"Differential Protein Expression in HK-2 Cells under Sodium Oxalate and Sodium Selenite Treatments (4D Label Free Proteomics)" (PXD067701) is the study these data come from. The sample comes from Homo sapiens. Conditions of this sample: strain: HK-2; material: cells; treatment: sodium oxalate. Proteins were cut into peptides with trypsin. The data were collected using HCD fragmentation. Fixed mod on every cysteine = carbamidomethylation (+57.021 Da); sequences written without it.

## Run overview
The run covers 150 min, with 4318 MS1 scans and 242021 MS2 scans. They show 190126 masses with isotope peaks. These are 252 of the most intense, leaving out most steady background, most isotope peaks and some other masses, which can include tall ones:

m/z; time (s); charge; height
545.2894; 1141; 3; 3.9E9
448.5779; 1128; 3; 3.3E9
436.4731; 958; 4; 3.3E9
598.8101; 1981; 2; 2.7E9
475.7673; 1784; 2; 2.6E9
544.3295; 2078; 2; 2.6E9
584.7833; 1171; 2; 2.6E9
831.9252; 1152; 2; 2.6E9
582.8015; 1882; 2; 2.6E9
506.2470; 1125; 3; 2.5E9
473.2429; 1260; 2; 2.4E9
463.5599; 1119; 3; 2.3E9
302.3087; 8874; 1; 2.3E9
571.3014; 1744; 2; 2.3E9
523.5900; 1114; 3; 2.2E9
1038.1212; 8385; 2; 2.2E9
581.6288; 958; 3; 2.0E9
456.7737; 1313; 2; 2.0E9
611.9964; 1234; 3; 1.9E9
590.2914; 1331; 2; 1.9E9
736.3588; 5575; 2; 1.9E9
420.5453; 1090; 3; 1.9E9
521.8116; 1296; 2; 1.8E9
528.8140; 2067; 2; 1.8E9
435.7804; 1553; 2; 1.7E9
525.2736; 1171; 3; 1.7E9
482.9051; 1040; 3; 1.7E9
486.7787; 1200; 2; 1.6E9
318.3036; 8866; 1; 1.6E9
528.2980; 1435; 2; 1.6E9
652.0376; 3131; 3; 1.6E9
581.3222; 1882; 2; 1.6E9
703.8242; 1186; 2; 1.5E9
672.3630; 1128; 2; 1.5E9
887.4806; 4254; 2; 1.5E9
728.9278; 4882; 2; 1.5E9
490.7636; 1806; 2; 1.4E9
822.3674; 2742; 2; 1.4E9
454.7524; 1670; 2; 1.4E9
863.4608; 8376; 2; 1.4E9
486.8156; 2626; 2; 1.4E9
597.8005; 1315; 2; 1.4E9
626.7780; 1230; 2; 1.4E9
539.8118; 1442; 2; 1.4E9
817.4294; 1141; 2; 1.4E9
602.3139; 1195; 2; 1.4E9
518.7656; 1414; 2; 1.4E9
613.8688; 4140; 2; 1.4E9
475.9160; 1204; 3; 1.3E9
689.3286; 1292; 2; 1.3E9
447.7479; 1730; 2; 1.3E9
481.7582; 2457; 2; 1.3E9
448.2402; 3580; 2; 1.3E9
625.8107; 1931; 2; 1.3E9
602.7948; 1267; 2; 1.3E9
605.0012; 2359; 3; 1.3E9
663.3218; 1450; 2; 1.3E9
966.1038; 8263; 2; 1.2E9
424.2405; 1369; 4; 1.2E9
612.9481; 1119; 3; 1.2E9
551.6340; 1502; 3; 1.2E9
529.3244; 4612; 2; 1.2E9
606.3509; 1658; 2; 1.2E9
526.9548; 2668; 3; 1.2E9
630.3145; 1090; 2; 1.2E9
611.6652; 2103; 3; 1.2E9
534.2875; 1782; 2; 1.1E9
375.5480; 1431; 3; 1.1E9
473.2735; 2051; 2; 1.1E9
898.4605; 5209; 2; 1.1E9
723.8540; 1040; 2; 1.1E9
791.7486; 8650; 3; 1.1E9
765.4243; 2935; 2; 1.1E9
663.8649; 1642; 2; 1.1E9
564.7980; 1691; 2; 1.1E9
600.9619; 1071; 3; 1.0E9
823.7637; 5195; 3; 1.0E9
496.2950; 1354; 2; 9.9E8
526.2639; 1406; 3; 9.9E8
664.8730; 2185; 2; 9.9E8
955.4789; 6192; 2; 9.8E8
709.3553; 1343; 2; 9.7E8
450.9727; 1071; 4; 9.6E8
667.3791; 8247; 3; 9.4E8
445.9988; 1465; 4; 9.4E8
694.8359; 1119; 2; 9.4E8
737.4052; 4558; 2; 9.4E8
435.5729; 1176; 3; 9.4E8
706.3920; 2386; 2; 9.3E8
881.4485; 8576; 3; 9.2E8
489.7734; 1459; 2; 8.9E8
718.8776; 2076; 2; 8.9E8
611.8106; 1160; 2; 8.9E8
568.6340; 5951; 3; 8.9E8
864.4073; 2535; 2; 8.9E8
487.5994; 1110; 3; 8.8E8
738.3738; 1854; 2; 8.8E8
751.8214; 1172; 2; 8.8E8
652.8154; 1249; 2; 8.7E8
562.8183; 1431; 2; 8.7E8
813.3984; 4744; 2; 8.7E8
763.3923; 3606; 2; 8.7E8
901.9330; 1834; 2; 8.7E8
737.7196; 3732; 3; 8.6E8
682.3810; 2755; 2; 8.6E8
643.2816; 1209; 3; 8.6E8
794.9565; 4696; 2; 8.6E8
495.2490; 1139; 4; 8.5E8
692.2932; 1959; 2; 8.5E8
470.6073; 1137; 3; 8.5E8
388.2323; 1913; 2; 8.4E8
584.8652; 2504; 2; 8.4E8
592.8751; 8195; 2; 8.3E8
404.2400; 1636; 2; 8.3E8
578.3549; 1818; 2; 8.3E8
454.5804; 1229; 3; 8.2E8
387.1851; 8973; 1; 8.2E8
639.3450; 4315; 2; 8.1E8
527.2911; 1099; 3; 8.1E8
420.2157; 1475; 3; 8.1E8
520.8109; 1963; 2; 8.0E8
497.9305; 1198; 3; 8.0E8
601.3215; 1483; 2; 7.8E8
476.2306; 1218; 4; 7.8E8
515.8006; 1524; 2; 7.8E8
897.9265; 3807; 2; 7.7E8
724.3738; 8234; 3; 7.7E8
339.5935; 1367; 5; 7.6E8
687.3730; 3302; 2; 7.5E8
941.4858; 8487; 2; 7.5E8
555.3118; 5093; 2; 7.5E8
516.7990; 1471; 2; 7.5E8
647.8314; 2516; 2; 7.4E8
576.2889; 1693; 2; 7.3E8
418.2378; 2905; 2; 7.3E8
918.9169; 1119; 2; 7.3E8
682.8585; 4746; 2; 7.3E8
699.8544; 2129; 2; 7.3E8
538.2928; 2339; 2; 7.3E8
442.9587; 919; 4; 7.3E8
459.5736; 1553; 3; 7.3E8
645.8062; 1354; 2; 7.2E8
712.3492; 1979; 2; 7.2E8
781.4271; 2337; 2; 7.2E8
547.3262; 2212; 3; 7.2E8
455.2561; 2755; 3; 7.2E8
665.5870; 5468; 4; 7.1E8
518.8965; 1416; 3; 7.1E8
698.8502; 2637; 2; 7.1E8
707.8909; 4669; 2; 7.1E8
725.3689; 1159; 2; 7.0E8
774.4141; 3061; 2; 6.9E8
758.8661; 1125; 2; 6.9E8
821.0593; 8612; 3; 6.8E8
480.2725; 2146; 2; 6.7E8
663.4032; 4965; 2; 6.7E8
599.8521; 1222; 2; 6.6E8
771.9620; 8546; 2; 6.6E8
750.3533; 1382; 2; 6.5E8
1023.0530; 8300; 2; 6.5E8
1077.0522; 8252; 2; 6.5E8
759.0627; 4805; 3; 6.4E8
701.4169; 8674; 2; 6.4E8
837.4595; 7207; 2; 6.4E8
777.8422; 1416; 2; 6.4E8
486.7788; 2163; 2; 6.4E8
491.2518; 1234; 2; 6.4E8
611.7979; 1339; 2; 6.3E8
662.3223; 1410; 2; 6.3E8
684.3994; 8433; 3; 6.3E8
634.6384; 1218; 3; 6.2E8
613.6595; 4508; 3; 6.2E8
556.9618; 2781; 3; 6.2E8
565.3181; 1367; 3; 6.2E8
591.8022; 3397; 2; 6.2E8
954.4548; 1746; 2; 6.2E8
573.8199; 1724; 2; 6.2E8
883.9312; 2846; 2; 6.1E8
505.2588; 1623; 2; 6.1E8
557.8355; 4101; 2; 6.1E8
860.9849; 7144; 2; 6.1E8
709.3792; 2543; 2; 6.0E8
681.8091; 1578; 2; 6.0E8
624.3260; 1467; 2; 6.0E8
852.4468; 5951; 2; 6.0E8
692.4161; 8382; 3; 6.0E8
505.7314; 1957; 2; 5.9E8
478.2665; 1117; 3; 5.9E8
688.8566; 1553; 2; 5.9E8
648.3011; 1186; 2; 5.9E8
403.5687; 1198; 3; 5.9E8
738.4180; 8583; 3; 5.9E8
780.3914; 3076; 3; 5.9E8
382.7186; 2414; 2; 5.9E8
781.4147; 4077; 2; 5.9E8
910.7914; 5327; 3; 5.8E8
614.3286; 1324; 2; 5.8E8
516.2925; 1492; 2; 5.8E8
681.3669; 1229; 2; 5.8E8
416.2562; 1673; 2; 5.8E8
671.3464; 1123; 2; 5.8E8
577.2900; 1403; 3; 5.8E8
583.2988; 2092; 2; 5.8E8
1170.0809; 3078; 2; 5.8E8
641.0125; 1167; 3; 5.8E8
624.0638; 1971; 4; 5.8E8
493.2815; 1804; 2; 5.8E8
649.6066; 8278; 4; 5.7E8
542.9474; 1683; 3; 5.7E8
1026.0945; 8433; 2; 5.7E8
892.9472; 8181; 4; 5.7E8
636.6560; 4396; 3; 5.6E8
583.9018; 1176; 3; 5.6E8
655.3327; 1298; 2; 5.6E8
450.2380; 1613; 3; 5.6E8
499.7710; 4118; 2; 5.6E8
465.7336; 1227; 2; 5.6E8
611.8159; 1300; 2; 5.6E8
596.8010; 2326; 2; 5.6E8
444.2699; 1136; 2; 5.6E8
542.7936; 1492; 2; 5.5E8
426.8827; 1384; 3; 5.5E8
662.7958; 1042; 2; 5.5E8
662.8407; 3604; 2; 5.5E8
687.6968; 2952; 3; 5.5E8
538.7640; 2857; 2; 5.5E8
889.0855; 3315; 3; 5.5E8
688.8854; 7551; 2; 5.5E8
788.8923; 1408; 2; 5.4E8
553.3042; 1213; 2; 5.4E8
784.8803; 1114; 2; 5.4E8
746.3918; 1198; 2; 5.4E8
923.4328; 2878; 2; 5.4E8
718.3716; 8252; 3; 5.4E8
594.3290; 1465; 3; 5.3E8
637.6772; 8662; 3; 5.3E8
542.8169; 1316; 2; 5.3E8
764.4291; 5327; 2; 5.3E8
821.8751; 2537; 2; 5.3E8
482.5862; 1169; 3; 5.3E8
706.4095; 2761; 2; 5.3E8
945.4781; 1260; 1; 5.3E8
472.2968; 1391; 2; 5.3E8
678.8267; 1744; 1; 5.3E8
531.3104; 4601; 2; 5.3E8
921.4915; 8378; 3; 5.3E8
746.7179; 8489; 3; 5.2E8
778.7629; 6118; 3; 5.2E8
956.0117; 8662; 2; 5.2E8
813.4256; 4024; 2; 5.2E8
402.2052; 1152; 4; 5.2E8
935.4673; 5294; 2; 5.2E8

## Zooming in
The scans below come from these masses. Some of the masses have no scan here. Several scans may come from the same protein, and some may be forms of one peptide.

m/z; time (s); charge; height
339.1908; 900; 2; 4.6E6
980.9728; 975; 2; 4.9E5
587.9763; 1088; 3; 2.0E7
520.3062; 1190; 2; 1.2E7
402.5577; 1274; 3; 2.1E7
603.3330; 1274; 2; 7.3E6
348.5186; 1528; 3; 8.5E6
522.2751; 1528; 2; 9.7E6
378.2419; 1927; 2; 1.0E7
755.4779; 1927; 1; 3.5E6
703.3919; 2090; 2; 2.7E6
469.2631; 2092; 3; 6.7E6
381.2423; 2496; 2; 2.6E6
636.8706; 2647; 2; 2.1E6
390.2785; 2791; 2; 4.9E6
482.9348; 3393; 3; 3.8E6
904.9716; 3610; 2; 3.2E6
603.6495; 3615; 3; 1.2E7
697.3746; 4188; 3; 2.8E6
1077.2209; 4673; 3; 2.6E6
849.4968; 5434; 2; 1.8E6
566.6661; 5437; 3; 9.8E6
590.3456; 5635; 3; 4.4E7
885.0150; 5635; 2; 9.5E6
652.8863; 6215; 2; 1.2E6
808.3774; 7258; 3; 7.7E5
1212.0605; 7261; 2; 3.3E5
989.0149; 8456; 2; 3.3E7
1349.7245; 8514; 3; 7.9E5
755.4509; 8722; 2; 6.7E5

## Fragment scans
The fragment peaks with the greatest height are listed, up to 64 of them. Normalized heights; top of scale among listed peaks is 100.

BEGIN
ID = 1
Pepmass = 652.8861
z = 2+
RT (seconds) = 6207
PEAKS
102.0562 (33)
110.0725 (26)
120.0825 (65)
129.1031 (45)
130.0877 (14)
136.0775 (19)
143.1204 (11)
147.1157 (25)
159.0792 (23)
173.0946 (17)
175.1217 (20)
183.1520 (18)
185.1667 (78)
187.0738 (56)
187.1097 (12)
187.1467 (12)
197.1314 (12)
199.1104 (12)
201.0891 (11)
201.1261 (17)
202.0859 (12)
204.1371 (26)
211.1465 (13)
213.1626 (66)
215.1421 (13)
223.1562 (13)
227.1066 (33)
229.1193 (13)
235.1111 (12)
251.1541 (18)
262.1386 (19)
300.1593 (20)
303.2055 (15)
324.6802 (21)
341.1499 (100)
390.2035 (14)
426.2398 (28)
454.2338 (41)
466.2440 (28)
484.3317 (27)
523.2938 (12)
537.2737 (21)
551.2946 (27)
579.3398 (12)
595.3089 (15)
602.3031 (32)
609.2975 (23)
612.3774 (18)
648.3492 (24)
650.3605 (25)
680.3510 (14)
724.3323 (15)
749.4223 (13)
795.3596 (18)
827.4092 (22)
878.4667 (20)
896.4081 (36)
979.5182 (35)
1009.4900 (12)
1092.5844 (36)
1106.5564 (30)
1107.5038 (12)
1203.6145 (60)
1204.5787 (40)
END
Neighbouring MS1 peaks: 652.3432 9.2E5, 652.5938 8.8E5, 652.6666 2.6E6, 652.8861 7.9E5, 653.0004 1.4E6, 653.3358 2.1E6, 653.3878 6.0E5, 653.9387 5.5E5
Peak labels:
102.0562: E immonium
120.0825: F immonium
129.1031: y1-H2O+
130.0877: y1-NH3+
147.1157: y1+
185.1667: a2+
213.1626: b2+
390.2035: y3+
537.2737: y4+
650.3605: y5+
749.4223: y6+
878.4667: y7+
979.5182: y8+
1092.5844: y9+
Match: LVLTEVLFNEK
Confidence: 99%

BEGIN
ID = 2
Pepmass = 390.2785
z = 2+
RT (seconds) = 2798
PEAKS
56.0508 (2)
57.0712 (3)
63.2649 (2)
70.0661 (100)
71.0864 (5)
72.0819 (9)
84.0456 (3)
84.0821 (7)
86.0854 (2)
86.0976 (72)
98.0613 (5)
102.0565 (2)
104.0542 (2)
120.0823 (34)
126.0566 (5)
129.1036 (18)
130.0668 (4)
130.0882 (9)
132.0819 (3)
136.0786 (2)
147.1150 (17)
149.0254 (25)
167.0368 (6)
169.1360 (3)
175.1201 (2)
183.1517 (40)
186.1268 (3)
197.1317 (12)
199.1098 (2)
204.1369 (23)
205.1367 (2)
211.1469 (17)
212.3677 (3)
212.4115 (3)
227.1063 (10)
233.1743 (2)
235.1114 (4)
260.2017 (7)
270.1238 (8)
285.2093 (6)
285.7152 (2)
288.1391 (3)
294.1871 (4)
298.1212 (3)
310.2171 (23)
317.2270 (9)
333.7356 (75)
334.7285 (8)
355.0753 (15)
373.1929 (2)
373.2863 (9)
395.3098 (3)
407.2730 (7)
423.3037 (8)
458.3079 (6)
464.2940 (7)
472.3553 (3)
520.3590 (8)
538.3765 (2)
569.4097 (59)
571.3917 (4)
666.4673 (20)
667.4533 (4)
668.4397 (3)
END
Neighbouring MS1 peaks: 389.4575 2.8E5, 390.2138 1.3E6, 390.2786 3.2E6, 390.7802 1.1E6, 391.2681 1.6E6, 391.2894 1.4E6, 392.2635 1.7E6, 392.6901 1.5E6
Peak labels:
70.0661: P immonium
72.0819: V immonium
84.0821: K-NH3 immonium
86.0976: L/I immonium
129.1036: y1-H2O+
130.0882: y1-NH3+
147.1150: y1+
169.1360: int. PV-CO
183.1517: a2+
197.1317: int. PV
211.1469: b2+
260.2017: y2+
285.2093: y5++
294.1871: int. PPV
310.2171: int. PVL
333.7356: y6++
373.2863: y3+
407.2730: b4+
423.3037: int. PVLL
472.3553: y4+
520.3590: b5+
569.4097: y5+
666.4673: y6+
Match: LPPVLLK
Confidence: 99%

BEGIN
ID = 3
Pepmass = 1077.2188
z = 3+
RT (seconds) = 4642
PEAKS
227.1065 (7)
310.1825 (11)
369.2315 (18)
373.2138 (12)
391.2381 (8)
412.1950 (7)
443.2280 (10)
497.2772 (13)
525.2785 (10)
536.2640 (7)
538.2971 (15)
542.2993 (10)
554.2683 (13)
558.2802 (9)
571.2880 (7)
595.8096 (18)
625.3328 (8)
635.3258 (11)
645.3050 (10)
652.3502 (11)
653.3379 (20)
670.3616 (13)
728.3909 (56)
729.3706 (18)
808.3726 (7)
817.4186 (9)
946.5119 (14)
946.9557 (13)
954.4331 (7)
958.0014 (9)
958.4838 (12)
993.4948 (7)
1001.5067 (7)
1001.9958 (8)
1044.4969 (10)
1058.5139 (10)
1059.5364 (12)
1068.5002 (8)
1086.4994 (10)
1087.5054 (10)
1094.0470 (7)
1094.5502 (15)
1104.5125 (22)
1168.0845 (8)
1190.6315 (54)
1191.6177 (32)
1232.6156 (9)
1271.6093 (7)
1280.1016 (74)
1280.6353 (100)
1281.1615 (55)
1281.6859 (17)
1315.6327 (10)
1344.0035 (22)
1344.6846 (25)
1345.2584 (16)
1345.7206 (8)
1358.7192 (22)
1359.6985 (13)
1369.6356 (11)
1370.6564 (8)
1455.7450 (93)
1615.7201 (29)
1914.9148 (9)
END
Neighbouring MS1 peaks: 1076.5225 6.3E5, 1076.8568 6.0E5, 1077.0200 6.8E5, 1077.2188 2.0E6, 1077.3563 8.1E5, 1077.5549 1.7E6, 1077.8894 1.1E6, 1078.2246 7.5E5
Peak labels:
369.2315: y3+
412.1950: b5-NH3+
525.2785: b6-NH3+
542.2993: b6+
595.8096: y10++
652.3502: b8-H2O+
653.3379: b8-NH3+
670.3616: b8+
728.3909: y13++
958.0014: y17++
1001.5067: y18++
1094.5502: y20++
1168.0845: y21++
1190.6315: y10+
1271.6093: y24-H2O++
1280.6353: y24++
1315.6327: b15+
1344.6846: y26++
1358.7192: y12+
1455.7450: y13+
Match: VGGTNLGAPGAFGQ(+0.98)SPFSQPPAPPHQNTFPPR
Confidence: 60%
Lower-ranked matches: VGGTNLGAPGAFGQSPFSQ(+0.98)PPAPPHQNTFPPR - 25%

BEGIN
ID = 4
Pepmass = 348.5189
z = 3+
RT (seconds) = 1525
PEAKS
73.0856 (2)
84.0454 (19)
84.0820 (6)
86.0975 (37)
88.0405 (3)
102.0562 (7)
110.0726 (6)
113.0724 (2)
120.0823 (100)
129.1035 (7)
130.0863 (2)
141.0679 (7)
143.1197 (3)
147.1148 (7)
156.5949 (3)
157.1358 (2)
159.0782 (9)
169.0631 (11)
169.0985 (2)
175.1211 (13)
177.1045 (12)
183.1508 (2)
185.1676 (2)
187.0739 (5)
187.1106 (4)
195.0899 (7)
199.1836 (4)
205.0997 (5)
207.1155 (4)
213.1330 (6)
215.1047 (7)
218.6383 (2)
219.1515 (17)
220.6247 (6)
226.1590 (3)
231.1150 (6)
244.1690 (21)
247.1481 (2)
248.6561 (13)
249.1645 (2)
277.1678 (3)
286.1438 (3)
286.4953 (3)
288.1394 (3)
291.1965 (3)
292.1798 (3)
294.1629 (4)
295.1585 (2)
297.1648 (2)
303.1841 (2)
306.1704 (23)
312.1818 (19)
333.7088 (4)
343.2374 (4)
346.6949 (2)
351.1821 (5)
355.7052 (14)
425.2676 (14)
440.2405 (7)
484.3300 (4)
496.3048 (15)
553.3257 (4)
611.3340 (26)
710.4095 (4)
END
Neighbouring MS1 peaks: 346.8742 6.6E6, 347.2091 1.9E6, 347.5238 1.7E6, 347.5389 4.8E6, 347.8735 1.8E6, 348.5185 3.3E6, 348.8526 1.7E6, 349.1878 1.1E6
Peak labels:
84.0454: E-H2O immonium
86.0975: L/I immonium
88.0405: D immonium
102.0562: a1+
110.0726: H immonium
120.0823: F immonium
156.5949: y2++
159.0782: a2+
169.0631: b2-H2O+
175.1211: y1+
177.1045: int. GF-CO
187.0739: b2+
187.1106: int. VD-CO
205.0997: int. GF
215.1047: int. VD
219.1515: int. FV-CO
247.1481: int. FV
248.6561: y4++
286.1438: int. VDA
286.4953: y7+++
295.1585: y2-NH3+
297.1648: y5-H2O++
306.1704: y5++
312.1818: y2+
355.7052: y6++
425.2676: y3+
496.3048: y4+
611.3340: y5+
710.4095: y6+
Match: EGFVDALHR
Confidence: 99%

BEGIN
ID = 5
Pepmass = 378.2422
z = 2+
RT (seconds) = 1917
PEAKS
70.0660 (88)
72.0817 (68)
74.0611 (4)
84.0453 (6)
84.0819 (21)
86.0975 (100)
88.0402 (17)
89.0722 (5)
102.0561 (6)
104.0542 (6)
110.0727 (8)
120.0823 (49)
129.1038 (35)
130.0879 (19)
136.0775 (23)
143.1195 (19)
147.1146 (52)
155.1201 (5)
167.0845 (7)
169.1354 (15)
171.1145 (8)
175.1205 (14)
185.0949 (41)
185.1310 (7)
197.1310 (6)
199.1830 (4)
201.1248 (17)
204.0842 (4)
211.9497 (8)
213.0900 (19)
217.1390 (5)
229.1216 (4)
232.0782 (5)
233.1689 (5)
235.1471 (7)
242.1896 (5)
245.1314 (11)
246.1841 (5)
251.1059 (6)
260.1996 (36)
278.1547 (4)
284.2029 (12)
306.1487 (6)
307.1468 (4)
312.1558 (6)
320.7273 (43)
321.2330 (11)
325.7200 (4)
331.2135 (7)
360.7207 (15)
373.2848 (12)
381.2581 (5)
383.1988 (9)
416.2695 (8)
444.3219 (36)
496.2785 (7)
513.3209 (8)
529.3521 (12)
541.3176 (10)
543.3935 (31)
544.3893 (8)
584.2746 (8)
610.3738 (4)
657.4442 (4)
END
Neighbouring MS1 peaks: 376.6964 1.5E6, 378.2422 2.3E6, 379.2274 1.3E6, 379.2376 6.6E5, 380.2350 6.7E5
Peak labels:
70.0660: P immonium
72.0817: V immonium
84.0819: K-NH3 immonium
86.0975: L/I immonium
88.0402: a1+
129.1038: y1-H2O+
130.0879: y1-NH3+
143.1195: int. VA-CO
147.1146: y1+
169.1354: int. PV-CO
171.1145: int. VA
185.0949: a2+
185.1310: int. AI
197.1310: int. PV
213.0900: b2+
242.1896: y2-H2O+
260.1996: y2+
312.1558: b3+
320.7273: y6++
373.2848: y3+
383.1988: b4+
444.3219: y4+
496.2785: b5+
543.3935: y5+
Match: DPVAILK
Confidence: 99%

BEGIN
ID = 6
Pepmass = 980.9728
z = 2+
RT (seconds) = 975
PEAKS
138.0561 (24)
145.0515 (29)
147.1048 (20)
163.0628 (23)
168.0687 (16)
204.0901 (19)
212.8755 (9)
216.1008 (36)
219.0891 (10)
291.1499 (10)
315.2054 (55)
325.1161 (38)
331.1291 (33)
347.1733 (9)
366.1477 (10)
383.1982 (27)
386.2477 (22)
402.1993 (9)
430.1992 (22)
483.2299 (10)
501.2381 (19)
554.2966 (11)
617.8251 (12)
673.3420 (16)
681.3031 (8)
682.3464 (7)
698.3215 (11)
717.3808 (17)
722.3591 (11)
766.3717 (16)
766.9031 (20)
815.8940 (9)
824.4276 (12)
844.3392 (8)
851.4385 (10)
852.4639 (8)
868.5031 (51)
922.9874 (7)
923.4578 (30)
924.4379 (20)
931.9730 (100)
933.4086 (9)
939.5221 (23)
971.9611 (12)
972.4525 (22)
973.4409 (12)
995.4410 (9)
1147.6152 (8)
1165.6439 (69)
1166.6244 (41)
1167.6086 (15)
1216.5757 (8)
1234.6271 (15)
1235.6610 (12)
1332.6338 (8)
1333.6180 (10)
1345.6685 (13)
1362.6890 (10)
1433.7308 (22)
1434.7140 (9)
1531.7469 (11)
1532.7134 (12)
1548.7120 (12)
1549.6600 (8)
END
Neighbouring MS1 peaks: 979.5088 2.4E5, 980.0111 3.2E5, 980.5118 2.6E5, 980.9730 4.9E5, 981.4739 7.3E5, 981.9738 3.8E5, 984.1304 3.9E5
Peak labels:
216.1008: b2+
315.2054: y3+
331.1291: b3+
386.2477: y4+
430.1992: b4+
483.2299: b5-H2O+
501.2381: b5+
554.2966: int. PKQEA
617.8251: y12-H3PO4++
698.3215: b7-H3PO4+
717.3808: y14-H3PO4++
766.3717: y14++
766.9031: y15-H3PO4++
815.8940: y15++
824.4276: y16-H3PO4++
868.5031: y8+
931.9730: p-H3PO4++
939.5221: y9+
971.9611: p-H2O++
972.4525: p-NH3++
995.4410: b10-H3PO4+
1147.6152: y11-H2O+
1165.6439: y11+
1332.6338: y12+
1531.7469: y14+
Match: NTDVAQS(+79.97)PEAPKQEAPAK
Confidence: 99%

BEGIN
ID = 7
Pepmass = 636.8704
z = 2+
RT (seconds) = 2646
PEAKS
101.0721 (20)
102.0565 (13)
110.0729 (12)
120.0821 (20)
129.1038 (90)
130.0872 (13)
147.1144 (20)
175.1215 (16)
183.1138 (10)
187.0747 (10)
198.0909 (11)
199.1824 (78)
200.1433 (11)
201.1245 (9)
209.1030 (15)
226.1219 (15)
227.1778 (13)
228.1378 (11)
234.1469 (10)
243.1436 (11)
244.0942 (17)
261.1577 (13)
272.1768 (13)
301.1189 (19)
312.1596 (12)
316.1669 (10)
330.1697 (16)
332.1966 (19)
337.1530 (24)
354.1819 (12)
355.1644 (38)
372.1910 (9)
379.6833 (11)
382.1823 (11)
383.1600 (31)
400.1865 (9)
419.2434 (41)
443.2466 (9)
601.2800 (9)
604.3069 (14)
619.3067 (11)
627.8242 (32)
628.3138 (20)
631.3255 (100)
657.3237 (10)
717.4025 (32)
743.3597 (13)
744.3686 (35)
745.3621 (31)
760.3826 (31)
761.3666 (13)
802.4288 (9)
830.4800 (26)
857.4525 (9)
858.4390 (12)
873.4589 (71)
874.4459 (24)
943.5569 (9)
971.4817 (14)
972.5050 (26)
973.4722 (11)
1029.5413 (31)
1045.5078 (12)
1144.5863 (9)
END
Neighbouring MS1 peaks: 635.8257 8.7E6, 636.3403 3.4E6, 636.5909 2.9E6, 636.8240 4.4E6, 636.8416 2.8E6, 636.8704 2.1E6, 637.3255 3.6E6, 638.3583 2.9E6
Peak labels:
101.0721: Q immonium
102.0565: E immonium
175.1215: y1+
183.1138: b2-H2O+
201.1245: b2+
312.1596: b3-H2O+
330.1697: b3+
443.2466: b4+
604.3069: y5+
717.4025: y6+
830.4800: y7+
943.5569: y8+
Match: ISELILTAQER
Confidence: 90%

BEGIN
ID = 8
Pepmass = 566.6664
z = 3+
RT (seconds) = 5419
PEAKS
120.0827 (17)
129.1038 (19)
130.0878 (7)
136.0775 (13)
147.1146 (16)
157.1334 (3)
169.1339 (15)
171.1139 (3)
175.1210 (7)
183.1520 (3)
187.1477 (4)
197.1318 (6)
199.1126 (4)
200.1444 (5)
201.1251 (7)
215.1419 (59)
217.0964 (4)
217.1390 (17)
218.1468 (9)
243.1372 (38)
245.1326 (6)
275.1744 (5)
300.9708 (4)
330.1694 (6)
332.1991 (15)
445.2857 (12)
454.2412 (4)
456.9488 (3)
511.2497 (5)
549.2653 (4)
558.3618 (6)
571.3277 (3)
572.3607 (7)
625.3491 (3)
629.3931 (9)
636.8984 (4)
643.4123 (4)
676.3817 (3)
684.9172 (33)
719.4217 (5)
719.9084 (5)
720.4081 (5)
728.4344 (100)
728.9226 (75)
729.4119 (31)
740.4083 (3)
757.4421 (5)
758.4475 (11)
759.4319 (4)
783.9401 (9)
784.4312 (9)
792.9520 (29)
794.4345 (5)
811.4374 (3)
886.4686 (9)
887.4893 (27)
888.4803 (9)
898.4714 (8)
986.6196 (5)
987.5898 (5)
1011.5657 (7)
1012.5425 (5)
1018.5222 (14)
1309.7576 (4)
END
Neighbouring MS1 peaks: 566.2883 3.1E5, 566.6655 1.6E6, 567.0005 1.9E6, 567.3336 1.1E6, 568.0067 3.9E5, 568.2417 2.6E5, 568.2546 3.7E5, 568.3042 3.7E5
Peak labels:
120.0827: F immonium
129.1038: y1-H2O+
130.0878: y1-NH3+
147.1146: y1+
201.1251: y2-NH3+
215.1419: a2+
218.1468: y2+
243.1372: b2+
275.1744: y3+
330.1694: b3+
332.1991: y4+
445.2857: y5+
558.3618: y6+
629.3931: y7+
676.3817: y13-NH3++
684.9172: y13++
719.4217: y14-H2O++
719.9084: y14-NH3++
720.4081: y14-NH3++ isotope
728.4344: y14++
783.9401: y15-H2O++
784.4312: y15-NH3++
792.9520: y15++
986.6196: y10+
Match: LESPERPFLAILGGAK
Confidence: 99%

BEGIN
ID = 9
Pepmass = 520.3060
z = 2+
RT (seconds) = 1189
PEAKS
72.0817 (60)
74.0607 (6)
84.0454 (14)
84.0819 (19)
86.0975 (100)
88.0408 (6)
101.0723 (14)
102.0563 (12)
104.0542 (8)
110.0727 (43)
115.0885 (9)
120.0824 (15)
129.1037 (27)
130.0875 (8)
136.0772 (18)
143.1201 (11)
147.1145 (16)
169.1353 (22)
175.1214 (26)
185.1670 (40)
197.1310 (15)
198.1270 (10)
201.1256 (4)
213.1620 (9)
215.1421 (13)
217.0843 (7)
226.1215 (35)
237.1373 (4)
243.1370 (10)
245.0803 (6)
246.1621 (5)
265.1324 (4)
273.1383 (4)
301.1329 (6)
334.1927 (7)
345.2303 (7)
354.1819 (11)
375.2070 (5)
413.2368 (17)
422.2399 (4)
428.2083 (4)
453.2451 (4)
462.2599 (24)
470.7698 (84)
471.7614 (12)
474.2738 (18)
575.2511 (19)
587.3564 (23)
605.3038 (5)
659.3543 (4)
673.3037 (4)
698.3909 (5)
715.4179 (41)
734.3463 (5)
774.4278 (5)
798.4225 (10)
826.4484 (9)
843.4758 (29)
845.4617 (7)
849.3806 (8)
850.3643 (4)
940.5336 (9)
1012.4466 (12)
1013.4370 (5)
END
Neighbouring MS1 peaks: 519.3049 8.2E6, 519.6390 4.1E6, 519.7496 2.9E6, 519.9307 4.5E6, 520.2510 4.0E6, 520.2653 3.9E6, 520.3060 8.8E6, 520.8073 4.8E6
Peak labels:
72.0817: V immonium
84.0454: E-H2O immonium
86.0975: L/I immonium
101.0723: Q immonium
102.0563: E immonium
169.1353: a2+
175.1214: y1+
197.1310: b2+
198.1270: int. PQ-CO
215.1421: int. IE-CO
226.1215: int. PQ
243.1370: int. IE
246.1621: y2+
345.2303: y3+
354.1819: int. PQQ
413.2368: y7-H2O++
422.2399: y7++
453.2451: b4+
462.2599: y8-NH3++
470.7698: y8++
474.2738: y4+
587.3564: y5+
698.3909: y6-NH3+
715.4179: y6+
826.4484: y7-NH3+
843.4758: y7+
940.5336: y8+
Match: VPQQIEVAR
Confidence: 99%

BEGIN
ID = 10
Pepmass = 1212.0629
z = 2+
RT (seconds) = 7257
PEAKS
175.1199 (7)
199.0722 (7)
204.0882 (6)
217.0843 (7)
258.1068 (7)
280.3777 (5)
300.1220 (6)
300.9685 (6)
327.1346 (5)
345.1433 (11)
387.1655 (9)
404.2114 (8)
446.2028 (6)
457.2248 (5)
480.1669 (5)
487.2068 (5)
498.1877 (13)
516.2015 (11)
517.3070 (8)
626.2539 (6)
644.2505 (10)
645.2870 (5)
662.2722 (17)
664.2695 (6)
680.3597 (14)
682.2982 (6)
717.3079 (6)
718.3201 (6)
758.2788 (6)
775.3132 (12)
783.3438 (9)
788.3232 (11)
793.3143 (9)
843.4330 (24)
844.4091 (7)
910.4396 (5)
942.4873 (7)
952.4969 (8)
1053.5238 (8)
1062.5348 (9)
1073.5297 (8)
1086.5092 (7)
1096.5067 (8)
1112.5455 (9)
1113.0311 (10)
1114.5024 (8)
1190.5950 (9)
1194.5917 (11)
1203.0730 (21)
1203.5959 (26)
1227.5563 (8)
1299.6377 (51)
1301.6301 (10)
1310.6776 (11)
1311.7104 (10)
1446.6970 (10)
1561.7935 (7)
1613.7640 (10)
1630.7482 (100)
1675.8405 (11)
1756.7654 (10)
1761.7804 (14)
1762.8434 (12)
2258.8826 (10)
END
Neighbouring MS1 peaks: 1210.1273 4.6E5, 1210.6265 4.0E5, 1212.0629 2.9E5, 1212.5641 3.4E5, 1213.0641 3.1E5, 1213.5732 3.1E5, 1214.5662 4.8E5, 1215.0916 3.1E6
Peak labels:
199.0722: b2-H2O+
217.0843: b2+
300.1220: b3-H2O+
327.1346: int. SEQ-H2O
345.1433: int. SEQ
404.2114: y3+
516.2015: b5-H2O+
517.3070: y4+
644.2505: b6-H2O+
662.2722: b6+
680.3597: y5+
775.3132: b7-H2O+
783.3438: int. PEMVYY
793.3143: b7+
843.4330: y6+
942.4873: y7+
1073.5297: y8+
1299.6377: y10+
1446.6970: y11+
1613.7640: y13-NH3+
Match: ESTSEQMPSFPEMVYYIQEK
Confidence: 99%

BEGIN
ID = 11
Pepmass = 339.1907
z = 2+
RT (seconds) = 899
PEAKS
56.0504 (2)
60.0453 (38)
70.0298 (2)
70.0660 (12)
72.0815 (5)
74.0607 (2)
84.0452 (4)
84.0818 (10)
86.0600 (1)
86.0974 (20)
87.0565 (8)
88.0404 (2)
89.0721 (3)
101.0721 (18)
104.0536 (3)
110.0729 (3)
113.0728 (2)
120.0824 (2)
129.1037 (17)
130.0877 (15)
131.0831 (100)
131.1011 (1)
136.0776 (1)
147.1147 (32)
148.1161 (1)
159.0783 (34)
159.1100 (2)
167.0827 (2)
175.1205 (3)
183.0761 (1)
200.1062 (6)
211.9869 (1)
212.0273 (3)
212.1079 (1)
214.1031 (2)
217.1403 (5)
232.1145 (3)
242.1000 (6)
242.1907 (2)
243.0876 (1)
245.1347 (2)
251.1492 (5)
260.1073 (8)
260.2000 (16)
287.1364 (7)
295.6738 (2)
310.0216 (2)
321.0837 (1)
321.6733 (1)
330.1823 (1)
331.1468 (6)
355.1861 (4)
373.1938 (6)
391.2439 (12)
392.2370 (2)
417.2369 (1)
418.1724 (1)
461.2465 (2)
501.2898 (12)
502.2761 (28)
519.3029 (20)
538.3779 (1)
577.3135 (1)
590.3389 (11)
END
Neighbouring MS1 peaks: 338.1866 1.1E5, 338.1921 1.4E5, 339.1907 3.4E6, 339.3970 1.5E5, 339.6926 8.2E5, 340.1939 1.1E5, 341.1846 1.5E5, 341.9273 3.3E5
Peak labels:
60.0453: a1+
84.0818: K-NH3 immonium
86.0974: L/I immonium
104.0536: M immonium
129.1037: y1-H2O+
130.0877: y1-NH3+
131.0831: a2+
147.1147: y1+
148.1161: y1+ isotope
159.0783: b2+
200.1062: int. AGA
217.1403: int. ML-CO
242.1907: y2-H2O+
245.1347: int. ML
260.1073: int. GAM
260.2000: y2+
287.1364: b4+
295.6738: y6++
330.1823: p-H2O++
331.1468: int. AGAM
373.1938: int. GAML
391.2439: y3+
502.2761: y5-NH3+
519.3029: y5+
590.3389: y6+
Match: SAGAMLK
Confidence: 95%

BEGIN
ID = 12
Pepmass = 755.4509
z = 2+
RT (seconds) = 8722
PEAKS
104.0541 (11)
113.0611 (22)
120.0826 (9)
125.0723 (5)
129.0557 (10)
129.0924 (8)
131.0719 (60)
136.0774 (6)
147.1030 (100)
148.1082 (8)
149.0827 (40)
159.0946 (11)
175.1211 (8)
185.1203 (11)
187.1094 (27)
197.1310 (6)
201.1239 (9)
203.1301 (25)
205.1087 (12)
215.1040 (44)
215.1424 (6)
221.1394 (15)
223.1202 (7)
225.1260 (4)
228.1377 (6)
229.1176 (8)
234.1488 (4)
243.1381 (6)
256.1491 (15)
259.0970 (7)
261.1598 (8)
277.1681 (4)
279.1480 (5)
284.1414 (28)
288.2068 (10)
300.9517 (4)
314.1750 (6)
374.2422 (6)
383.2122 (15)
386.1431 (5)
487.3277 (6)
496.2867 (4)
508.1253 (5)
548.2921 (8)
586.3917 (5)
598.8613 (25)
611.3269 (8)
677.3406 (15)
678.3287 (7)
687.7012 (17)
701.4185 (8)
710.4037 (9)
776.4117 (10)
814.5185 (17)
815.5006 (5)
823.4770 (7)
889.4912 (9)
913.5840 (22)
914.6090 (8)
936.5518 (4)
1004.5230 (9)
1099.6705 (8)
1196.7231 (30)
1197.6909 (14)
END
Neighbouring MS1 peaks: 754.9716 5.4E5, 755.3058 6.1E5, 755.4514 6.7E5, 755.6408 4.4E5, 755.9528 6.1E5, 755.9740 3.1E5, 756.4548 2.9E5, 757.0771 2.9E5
Peak labels:
159.0946: W immonium
187.1094: a2+
215.1040: b2+
261.1598: y2+
314.1750: b3+
374.2422: y3+
383.2122: int. VPW
487.3277: y4+
586.3917: y5+
598.8613: y10++
611.3269: int. PWVLD
701.4185: y6+
814.5185: y7+
913.5840: y8+
1099.6705: y9+
1196.7231: y10+
Match: DVVPWVLDVILNK
Confidence: 99%

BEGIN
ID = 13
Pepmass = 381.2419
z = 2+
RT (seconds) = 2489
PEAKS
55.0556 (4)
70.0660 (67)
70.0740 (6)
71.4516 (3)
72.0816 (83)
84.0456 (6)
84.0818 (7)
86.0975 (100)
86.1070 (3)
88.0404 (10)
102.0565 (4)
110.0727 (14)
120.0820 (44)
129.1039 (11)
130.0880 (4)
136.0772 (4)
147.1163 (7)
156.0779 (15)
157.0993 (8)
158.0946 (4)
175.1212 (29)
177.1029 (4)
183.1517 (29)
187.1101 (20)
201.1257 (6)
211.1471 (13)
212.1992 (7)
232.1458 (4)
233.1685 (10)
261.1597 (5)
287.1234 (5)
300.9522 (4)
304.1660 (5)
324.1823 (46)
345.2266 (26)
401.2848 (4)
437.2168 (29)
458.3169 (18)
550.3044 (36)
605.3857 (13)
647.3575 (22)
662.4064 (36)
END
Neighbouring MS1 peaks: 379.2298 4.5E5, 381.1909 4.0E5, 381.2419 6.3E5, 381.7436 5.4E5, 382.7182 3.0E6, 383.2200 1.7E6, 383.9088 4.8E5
Peak labels:
72.0816: V immonium
86.0975: L/I immonium
120.0820: F immonium
129.1039: a2+
157.0993: b2+
158.0946: y1-NH3+
175.1212: y1+
232.1458: y2+
304.1660: b3+
345.2266: y3+
458.3169: y4+
605.3857: y5+
662.4064: y6+
Match: VGFIIGR
Confidence: 99%

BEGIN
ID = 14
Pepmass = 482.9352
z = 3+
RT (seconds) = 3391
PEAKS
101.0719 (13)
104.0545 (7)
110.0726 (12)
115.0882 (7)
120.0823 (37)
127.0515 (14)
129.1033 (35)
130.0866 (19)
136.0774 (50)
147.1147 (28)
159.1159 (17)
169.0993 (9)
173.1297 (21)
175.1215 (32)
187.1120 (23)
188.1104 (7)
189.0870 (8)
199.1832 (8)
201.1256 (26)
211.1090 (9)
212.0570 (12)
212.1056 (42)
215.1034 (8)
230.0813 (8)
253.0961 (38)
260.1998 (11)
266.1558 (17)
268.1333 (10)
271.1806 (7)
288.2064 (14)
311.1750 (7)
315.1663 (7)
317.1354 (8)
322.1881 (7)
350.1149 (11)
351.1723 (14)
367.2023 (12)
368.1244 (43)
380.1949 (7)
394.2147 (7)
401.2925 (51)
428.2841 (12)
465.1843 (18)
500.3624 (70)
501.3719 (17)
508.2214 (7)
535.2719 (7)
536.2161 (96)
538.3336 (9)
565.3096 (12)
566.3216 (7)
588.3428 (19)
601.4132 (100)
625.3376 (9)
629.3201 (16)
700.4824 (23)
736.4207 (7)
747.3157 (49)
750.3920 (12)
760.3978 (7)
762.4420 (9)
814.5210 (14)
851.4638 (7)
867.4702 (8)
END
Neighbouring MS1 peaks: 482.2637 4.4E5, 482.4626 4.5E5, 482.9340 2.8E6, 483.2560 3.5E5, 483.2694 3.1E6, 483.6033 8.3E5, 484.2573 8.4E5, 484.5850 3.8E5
Peak labels:
110.0726: H immonium
127.0515: b2++
169.0993: int. PA
173.1297: int. VT-CO
175.1215: y1+
201.1256: int. VT
212.1056: int. PN
253.0961: b2+
271.1806: y2-NH3+
288.2064: y2+
311.1750: int. PNV
317.1354: b6++
350.1149: b3-H2O+
368.1244: b3+
380.1949: int. PAPN
401.2925: y3+
465.1843: b4+
500.3624: y4+
508.2214: a5+
536.2161: b5+
601.4132: y5+
700.4824: y6+
747.3157: b7+
814.5210: y7+
Match: DHDPAPNVTVLLR
Confidence: 99%

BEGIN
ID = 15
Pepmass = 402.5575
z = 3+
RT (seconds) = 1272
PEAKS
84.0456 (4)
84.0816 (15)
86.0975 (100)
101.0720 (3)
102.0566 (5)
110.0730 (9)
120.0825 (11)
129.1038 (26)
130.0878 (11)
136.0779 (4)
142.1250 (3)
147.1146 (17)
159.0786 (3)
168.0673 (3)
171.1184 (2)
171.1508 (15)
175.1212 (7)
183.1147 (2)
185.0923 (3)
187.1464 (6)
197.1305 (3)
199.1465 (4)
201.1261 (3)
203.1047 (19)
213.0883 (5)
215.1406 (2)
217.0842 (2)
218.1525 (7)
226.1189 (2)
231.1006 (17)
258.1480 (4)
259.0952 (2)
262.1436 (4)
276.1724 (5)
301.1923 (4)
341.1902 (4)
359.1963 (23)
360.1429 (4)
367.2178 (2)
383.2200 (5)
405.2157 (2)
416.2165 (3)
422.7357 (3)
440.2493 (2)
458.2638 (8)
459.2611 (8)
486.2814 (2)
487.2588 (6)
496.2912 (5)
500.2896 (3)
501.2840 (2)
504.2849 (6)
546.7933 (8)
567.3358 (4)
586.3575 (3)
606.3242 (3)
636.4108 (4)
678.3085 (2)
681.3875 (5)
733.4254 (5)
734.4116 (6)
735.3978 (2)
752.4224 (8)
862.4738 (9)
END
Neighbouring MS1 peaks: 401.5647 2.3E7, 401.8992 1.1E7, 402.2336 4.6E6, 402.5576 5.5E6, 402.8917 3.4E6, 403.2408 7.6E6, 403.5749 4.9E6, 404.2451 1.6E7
Peak labels:
84.0456: E-H2O immonium
84.0816: K-NH3 immonium
86.0975: L/I immonium
102.0566: E immonium
120.0825: F immonium
129.1038: y1-H2O+
130.0878: y1-NH3+
147.1146: y1+
185.0923: int. PD-CO
187.1464: a2+
197.1305: b2-H2O+
203.1047: int. TE-CO
213.0883: int. PD
215.1406: b2+
231.1006: int. TE
259.0952: int. EE
262.1436: y2+
276.1724: int. FK
341.1902: y3-H2O+
359.1963: y3+
360.1429: int. TEE
367.2178: y6++
405.2157: int. EFK
422.7357: y7-H2O++
440.2493: y4-H2O+
458.2638: y4+
487.2588: y8-H2O++
504.2849: int. EFKV
546.7933: y9++
586.3575: y5+
733.4254: y6+
862.4738: y7+
Match: ITEEFKVPDK
Confidence: 99%

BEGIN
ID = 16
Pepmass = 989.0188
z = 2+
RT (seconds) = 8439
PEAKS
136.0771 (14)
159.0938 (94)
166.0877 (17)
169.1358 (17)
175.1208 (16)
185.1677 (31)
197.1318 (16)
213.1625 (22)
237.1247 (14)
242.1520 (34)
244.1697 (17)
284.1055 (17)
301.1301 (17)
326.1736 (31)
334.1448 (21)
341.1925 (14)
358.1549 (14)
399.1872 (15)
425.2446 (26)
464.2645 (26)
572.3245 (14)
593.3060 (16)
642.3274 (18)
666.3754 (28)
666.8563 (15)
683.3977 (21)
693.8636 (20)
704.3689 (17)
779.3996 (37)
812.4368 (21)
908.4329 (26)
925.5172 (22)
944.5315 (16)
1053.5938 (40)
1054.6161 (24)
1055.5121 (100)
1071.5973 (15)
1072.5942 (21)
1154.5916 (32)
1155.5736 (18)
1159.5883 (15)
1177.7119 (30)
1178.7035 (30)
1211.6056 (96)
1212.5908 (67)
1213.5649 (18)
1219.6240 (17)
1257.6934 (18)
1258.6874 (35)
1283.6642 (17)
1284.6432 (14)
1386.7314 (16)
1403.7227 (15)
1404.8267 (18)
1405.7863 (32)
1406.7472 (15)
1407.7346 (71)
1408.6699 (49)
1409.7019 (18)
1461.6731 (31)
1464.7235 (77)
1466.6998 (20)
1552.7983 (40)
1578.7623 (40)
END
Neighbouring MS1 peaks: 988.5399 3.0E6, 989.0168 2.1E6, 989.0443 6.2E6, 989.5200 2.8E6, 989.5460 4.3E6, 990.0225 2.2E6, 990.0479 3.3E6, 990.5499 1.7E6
Peak labels:
159.0938: W immonium
175.1208: y1+
185.1677: a2+
213.1625: b2+
358.1549: int. WNG
464.2645: y4+
593.3060: y5+
704.3689: y12++
779.3996: y6+
908.4329: y7+
1055.5121: y8+
1154.5916: y9+
1211.6056: y10+
1407.7346: y12+
1464.7235: y13+
1578.7623: y14+
Match: IVWNGPVGVFEWEAFAR
Confidence: 99%

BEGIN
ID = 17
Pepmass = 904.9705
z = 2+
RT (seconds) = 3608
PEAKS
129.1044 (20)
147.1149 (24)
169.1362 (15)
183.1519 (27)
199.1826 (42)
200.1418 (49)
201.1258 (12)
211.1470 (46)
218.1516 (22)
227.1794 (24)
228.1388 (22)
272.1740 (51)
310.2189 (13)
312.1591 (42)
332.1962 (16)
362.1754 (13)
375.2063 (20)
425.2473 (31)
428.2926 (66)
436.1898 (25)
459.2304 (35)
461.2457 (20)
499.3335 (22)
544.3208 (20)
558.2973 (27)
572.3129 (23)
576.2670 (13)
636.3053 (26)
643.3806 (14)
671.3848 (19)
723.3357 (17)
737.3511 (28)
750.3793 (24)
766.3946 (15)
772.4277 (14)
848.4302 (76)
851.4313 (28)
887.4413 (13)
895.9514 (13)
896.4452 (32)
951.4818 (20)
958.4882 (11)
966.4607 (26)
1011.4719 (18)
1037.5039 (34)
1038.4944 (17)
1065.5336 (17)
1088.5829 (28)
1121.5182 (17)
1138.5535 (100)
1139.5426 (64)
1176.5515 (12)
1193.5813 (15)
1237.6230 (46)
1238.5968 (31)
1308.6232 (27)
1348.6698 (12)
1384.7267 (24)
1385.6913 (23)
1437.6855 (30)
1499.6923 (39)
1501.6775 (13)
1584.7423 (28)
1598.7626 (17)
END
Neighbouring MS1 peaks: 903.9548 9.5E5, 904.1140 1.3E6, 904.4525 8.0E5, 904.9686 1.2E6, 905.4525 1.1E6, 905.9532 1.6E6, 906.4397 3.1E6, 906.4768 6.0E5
Peak labels:
129.1044: y1-H2O+
147.1149: y1+
183.1519: a2+
200.1418: y2-H2O+
201.1258: y2-NH3+
211.1470: b2+
218.1516: y2+
310.2189: b3+
312.1591: int. PVD
332.1962: y3+
362.1754: int. VDF
425.2473: b4+
459.2304: int. PVDF
461.2457: y4+
544.3208: a5+
558.2973: int. PVDFV
572.3129: b5+
576.2670: y5+
671.3848: b6+
723.3357: y6+
772.4277: b7+
848.4302: y15++
851.4313: y7+
895.9514: p-H2O++
896.4452: p-NH3++
958.4882: b9+
966.4607: y8+
1037.5039: y9+
1121.5182: y10-NH3+
1138.5535: y10+
1237.6230: y11+
1348.6698: b12+
1499.6923: y13+
1598.7626: y14+
Match: LPVDFVTADKFDENAK
Confidence: 99%

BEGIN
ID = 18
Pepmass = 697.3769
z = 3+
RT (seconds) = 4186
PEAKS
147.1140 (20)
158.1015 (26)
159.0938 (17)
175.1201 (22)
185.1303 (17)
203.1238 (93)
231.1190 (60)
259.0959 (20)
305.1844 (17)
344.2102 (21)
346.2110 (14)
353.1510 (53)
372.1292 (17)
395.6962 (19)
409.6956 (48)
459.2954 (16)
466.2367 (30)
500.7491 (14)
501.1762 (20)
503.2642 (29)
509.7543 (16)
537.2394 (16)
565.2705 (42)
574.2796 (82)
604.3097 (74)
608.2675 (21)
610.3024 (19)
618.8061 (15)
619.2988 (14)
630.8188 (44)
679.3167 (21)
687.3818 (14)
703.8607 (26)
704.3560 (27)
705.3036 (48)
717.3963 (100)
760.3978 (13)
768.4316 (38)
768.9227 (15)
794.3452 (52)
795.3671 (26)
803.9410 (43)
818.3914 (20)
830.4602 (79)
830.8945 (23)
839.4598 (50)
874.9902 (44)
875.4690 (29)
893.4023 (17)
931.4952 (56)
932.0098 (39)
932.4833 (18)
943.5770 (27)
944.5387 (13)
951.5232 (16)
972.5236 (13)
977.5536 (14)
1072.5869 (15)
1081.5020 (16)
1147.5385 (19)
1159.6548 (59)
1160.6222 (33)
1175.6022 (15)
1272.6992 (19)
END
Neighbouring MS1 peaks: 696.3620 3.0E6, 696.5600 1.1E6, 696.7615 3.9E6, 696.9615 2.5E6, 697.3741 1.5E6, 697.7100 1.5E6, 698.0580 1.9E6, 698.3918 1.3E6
Against scan 7, the neutral mass is about 817.38 Da heavier. Shared peaks include scan 7's y1+, y5+, y6+ and y8+. Moved by the same mass: scan 7's b3+ to 1147.5385 (b10+ here).
Peak labels:
175.1201: y1+
353.1510: b6++
409.6956: b7++
466.2367: b8++
500.7491: b9-H2O++
503.2642: y4+
509.7543: b9++
565.2705: b10-H2O++
574.2796: b10++
604.3097: y5+
630.8188: b11++
705.3036: b6+
717.3963: y6+
818.3914: b7+
943.5770: y8+
1072.5869: y9+
1147.5385: b10+
1159.6548: y10+
1272.6992: y11+
Match: CQHAAHIISELILTAQER
Confidence: 99%

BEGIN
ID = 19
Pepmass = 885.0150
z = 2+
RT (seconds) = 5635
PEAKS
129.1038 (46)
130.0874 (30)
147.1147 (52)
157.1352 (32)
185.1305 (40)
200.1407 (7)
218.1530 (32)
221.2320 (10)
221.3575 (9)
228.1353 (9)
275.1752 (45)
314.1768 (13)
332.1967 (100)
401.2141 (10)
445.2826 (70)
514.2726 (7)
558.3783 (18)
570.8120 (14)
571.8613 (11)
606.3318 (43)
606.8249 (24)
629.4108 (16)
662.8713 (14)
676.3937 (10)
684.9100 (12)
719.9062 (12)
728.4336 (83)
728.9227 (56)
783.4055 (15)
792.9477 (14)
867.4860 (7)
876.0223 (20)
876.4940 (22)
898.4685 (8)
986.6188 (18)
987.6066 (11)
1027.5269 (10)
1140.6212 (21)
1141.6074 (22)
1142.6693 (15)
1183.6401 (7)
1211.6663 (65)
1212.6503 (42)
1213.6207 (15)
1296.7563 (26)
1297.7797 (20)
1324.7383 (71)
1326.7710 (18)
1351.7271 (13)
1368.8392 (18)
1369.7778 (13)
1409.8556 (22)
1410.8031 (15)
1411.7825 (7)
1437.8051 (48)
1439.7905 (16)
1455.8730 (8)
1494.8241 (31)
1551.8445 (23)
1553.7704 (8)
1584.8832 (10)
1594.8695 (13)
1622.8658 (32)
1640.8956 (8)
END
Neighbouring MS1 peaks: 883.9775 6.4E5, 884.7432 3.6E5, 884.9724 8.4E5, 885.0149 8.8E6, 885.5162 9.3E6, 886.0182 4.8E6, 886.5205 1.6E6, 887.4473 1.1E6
Compared with scan 8, this peptide measures about 71.04 Da heavier. Recurring here: scan 8's y2+, y3+, y4+, y5+, y10+, y13++, y14++ and y15++. Moved by the same mass: that scan's b2+ to 314.1768 (b3+ here), b3+ to 401.2141 (b4+ here), y6+ to 629.4108 (y7+ here).
Peak labels:
129.1038: y1-H2O+
130.0874: y1-NH3+
147.1147: y1+
157.1352: a2+
185.1305: b2+
200.1407: y2-H2O+
218.1530: y2+
228.1353: int. LGG
275.1752: y3+
314.1768: b3+
332.1967: y4+
401.2141: b4+
445.2826: y5+
514.2726: b9++
570.8120: b10++
571.8613: y11++
606.3318: b11++
629.4108: y7+
662.8713: b12++
676.3937: y13-NH3++
684.9100: y13++
719.9062: y14-NH3++
728.4336: y14++
783.4055: b7+
792.9477: y15++
876.0223: p-H2O++
876.4940: p-NH3++
986.6188: y10+
1027.5269: b9+
1140.6212: b10+
1211.6663: b11+
1324.7383: b12+
1368.8392: y13+
1437.8051: b13+
1455.8730: y14+
1494.8241: b14+
1551.8445: b15+
1584.8832: y15+
Match: ALESPERPFLAILGGAK
Confidence: 99%

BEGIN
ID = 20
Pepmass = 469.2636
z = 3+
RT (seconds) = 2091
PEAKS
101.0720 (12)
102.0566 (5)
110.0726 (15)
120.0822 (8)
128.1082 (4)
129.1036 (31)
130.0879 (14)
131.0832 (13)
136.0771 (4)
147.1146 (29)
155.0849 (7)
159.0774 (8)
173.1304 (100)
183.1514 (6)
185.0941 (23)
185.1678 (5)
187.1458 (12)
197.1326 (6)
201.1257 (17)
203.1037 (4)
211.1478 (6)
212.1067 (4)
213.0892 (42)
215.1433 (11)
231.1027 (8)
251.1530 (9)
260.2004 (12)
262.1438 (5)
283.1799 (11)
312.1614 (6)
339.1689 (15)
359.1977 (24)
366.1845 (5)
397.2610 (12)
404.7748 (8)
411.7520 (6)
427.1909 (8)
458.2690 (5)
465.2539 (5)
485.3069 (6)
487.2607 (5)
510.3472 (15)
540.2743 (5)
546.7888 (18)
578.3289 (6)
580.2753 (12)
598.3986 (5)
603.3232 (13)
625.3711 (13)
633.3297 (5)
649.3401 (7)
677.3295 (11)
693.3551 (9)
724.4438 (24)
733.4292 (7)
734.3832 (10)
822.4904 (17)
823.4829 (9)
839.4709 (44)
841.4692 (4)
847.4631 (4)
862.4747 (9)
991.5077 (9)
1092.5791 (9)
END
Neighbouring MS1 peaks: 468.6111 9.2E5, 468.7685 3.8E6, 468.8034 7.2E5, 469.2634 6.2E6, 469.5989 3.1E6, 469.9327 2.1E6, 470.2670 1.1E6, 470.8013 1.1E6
Against scan 15, this peptide measures about 200.12 Da heavier. The peaks in common include scan 15's y1+, y2+, y3+, y4+, y6+, y7+ and y9++.
Peak labels:
102.0566: E immonium
120.0822: F immonium
129.1036: y1-H2O+
130.0879: y1-NH3+
147.1146: y1+
173.1304: a2+
201.1257: b2+
262.1438: y2+
312.1614: int. VPD
359.1977: y3+
458.2690: y4+
487.2607: y8-H2O++
546.7888: y9++
603.3232: y10++
733.4292: y6+
862.4747: y7+
991.5077: y8+
1092.5791: y9+
Match: TVITEEFKVPDK
Confidence: 99%

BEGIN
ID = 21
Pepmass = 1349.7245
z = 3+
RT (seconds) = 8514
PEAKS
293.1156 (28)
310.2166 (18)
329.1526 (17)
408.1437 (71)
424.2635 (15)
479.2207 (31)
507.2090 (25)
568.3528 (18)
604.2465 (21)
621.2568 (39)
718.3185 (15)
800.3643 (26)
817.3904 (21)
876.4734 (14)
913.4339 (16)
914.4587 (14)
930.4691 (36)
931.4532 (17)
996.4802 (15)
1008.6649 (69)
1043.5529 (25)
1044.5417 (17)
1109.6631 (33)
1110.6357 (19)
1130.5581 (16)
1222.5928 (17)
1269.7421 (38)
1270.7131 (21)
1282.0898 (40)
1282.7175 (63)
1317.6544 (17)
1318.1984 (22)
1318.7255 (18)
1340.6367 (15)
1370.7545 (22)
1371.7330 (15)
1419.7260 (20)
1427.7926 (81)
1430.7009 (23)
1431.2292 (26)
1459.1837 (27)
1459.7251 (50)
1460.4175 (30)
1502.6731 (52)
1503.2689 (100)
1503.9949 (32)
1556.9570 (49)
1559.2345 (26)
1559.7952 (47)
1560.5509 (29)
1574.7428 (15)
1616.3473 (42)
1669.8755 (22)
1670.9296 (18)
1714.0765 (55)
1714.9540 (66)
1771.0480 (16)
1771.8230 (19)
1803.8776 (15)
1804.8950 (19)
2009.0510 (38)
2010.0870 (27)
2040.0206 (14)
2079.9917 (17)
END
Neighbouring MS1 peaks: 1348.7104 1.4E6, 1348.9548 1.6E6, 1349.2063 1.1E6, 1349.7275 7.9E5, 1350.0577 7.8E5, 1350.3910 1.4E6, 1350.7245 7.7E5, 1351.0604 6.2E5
Peak labels:
293.1156: b2+
310.2166: int. PVL
408.1437: b3+
479.2207: a4+
507.2090: b4+
621.2568: b5+
718.3185: b6+
800.3643: b7-NH3+
817.3904: b7+
913.4339: b8-NH3+
930.4691: b8+
1008.6649: y9+
1043.5529: b9+
1269.7421: y11+
1427.7926: y13+
Match: YEDVNPVLLSGPEAPWRDPELLEGTCTPVQLVALIR
Confidence: 90%

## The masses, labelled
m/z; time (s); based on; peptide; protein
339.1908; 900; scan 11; SAGAMLK; ECPAS
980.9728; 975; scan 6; NTDVAQS(+79.97)PEAPKQEAPAK; RRBP1
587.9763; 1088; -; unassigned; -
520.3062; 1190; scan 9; VPQQIEVAR; FUBP3
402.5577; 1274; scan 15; ITEEFKVPDK; FUBP3
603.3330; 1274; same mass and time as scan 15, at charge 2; ITEEFKVPDK; FUBP3
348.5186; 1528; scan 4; EGFVDALHR; FUBP3
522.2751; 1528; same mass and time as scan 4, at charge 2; EGFVDALHR; FUBP3
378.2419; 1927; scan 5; DPVAILK; RRBP1
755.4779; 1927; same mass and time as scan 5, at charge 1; DPVAILK; RRBP1
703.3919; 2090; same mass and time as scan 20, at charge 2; TVITEEFKVPDK; FUBP3
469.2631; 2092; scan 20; TVITEEFKVPDK; FUBP3
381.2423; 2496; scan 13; VGFIIGR; FUBP3 (or a close relative)
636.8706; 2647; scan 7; ISELILTAQER; FUBP3
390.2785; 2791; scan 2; LPPVLLK; ECPAS (or a close relative)
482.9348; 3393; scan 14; DHDPAPNVTVLLR; RRBP1
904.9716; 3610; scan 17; LPVDFVTADKFDENAK; PGK1
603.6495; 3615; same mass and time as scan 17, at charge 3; LPVDFVTADKFDENAK; PGK1
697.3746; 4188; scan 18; CQHAAHIISELILTAQER; FUBP3
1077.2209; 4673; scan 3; VGGTNLGAPGAFGQ(+0.98)SPFSQPPAPPHQNTFPPR (site uncertain); FUBP3
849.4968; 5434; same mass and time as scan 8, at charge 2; LESPERPFLAILGGAK; PGK1
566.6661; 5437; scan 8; LESPERPFLAILGGAK; PGK1
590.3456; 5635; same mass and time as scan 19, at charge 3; ALESPERPFLAILGGAK; PGK1
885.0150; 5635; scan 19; ALESPERPFLAILGGAK; PGK1
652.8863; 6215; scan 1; LVLTEVLFNEK; EIF5
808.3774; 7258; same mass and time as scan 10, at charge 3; ESTSEQMPSFPEMVYYIQEK; ECPAS
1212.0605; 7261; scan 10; ESTSEQMPSFPEMVYYIQEK; ECPAS
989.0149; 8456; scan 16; IVWNGPVGVFEWEAFAR; PGK1
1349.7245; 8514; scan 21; YEDVNPVLLSGPEAPWRDPELLEGTCTPVQLVALIR; MINPP1
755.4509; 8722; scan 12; DVVPWVLDVILNK; ECPAS

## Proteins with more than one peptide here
- Scans 2, 10, 11 and 12: 4 peptides of Proteasome adapter and scaffold protein ECM29 (ECPAS, Q5VYK3). These scans cover residues 40-46, 548-567, 937-949 and 1284-1290 of its 1845 residues. 1 of the peptides could also come from a close relative.
- Scans 3, 4, 7, 9, 13, 15, 18 and 20: 8 peptides of Far upstream element-binding protein 3 (FUBP3, Q96I24). These scans cover residues 17-25, 76-87, 89-95, 310-327, 410-418 and 425-456 of its 572 residues. 1 of the peptides could also come from a close relative.
- Scans 5, 6 and 14: 3 peptides of Ribosome-binding protein 1 (RRBP1, Q9P2E9). These scans cover residues 85-97, 609-626 and 693-699 of its 1410 residues.
- Scans 8, 16, 17 and 19: 4 peptides of Phosphoglycerate kinase 1 (PGK1, P00558). These scans cover residues 200-216, 282-297 and 334-350 of its 417 residues.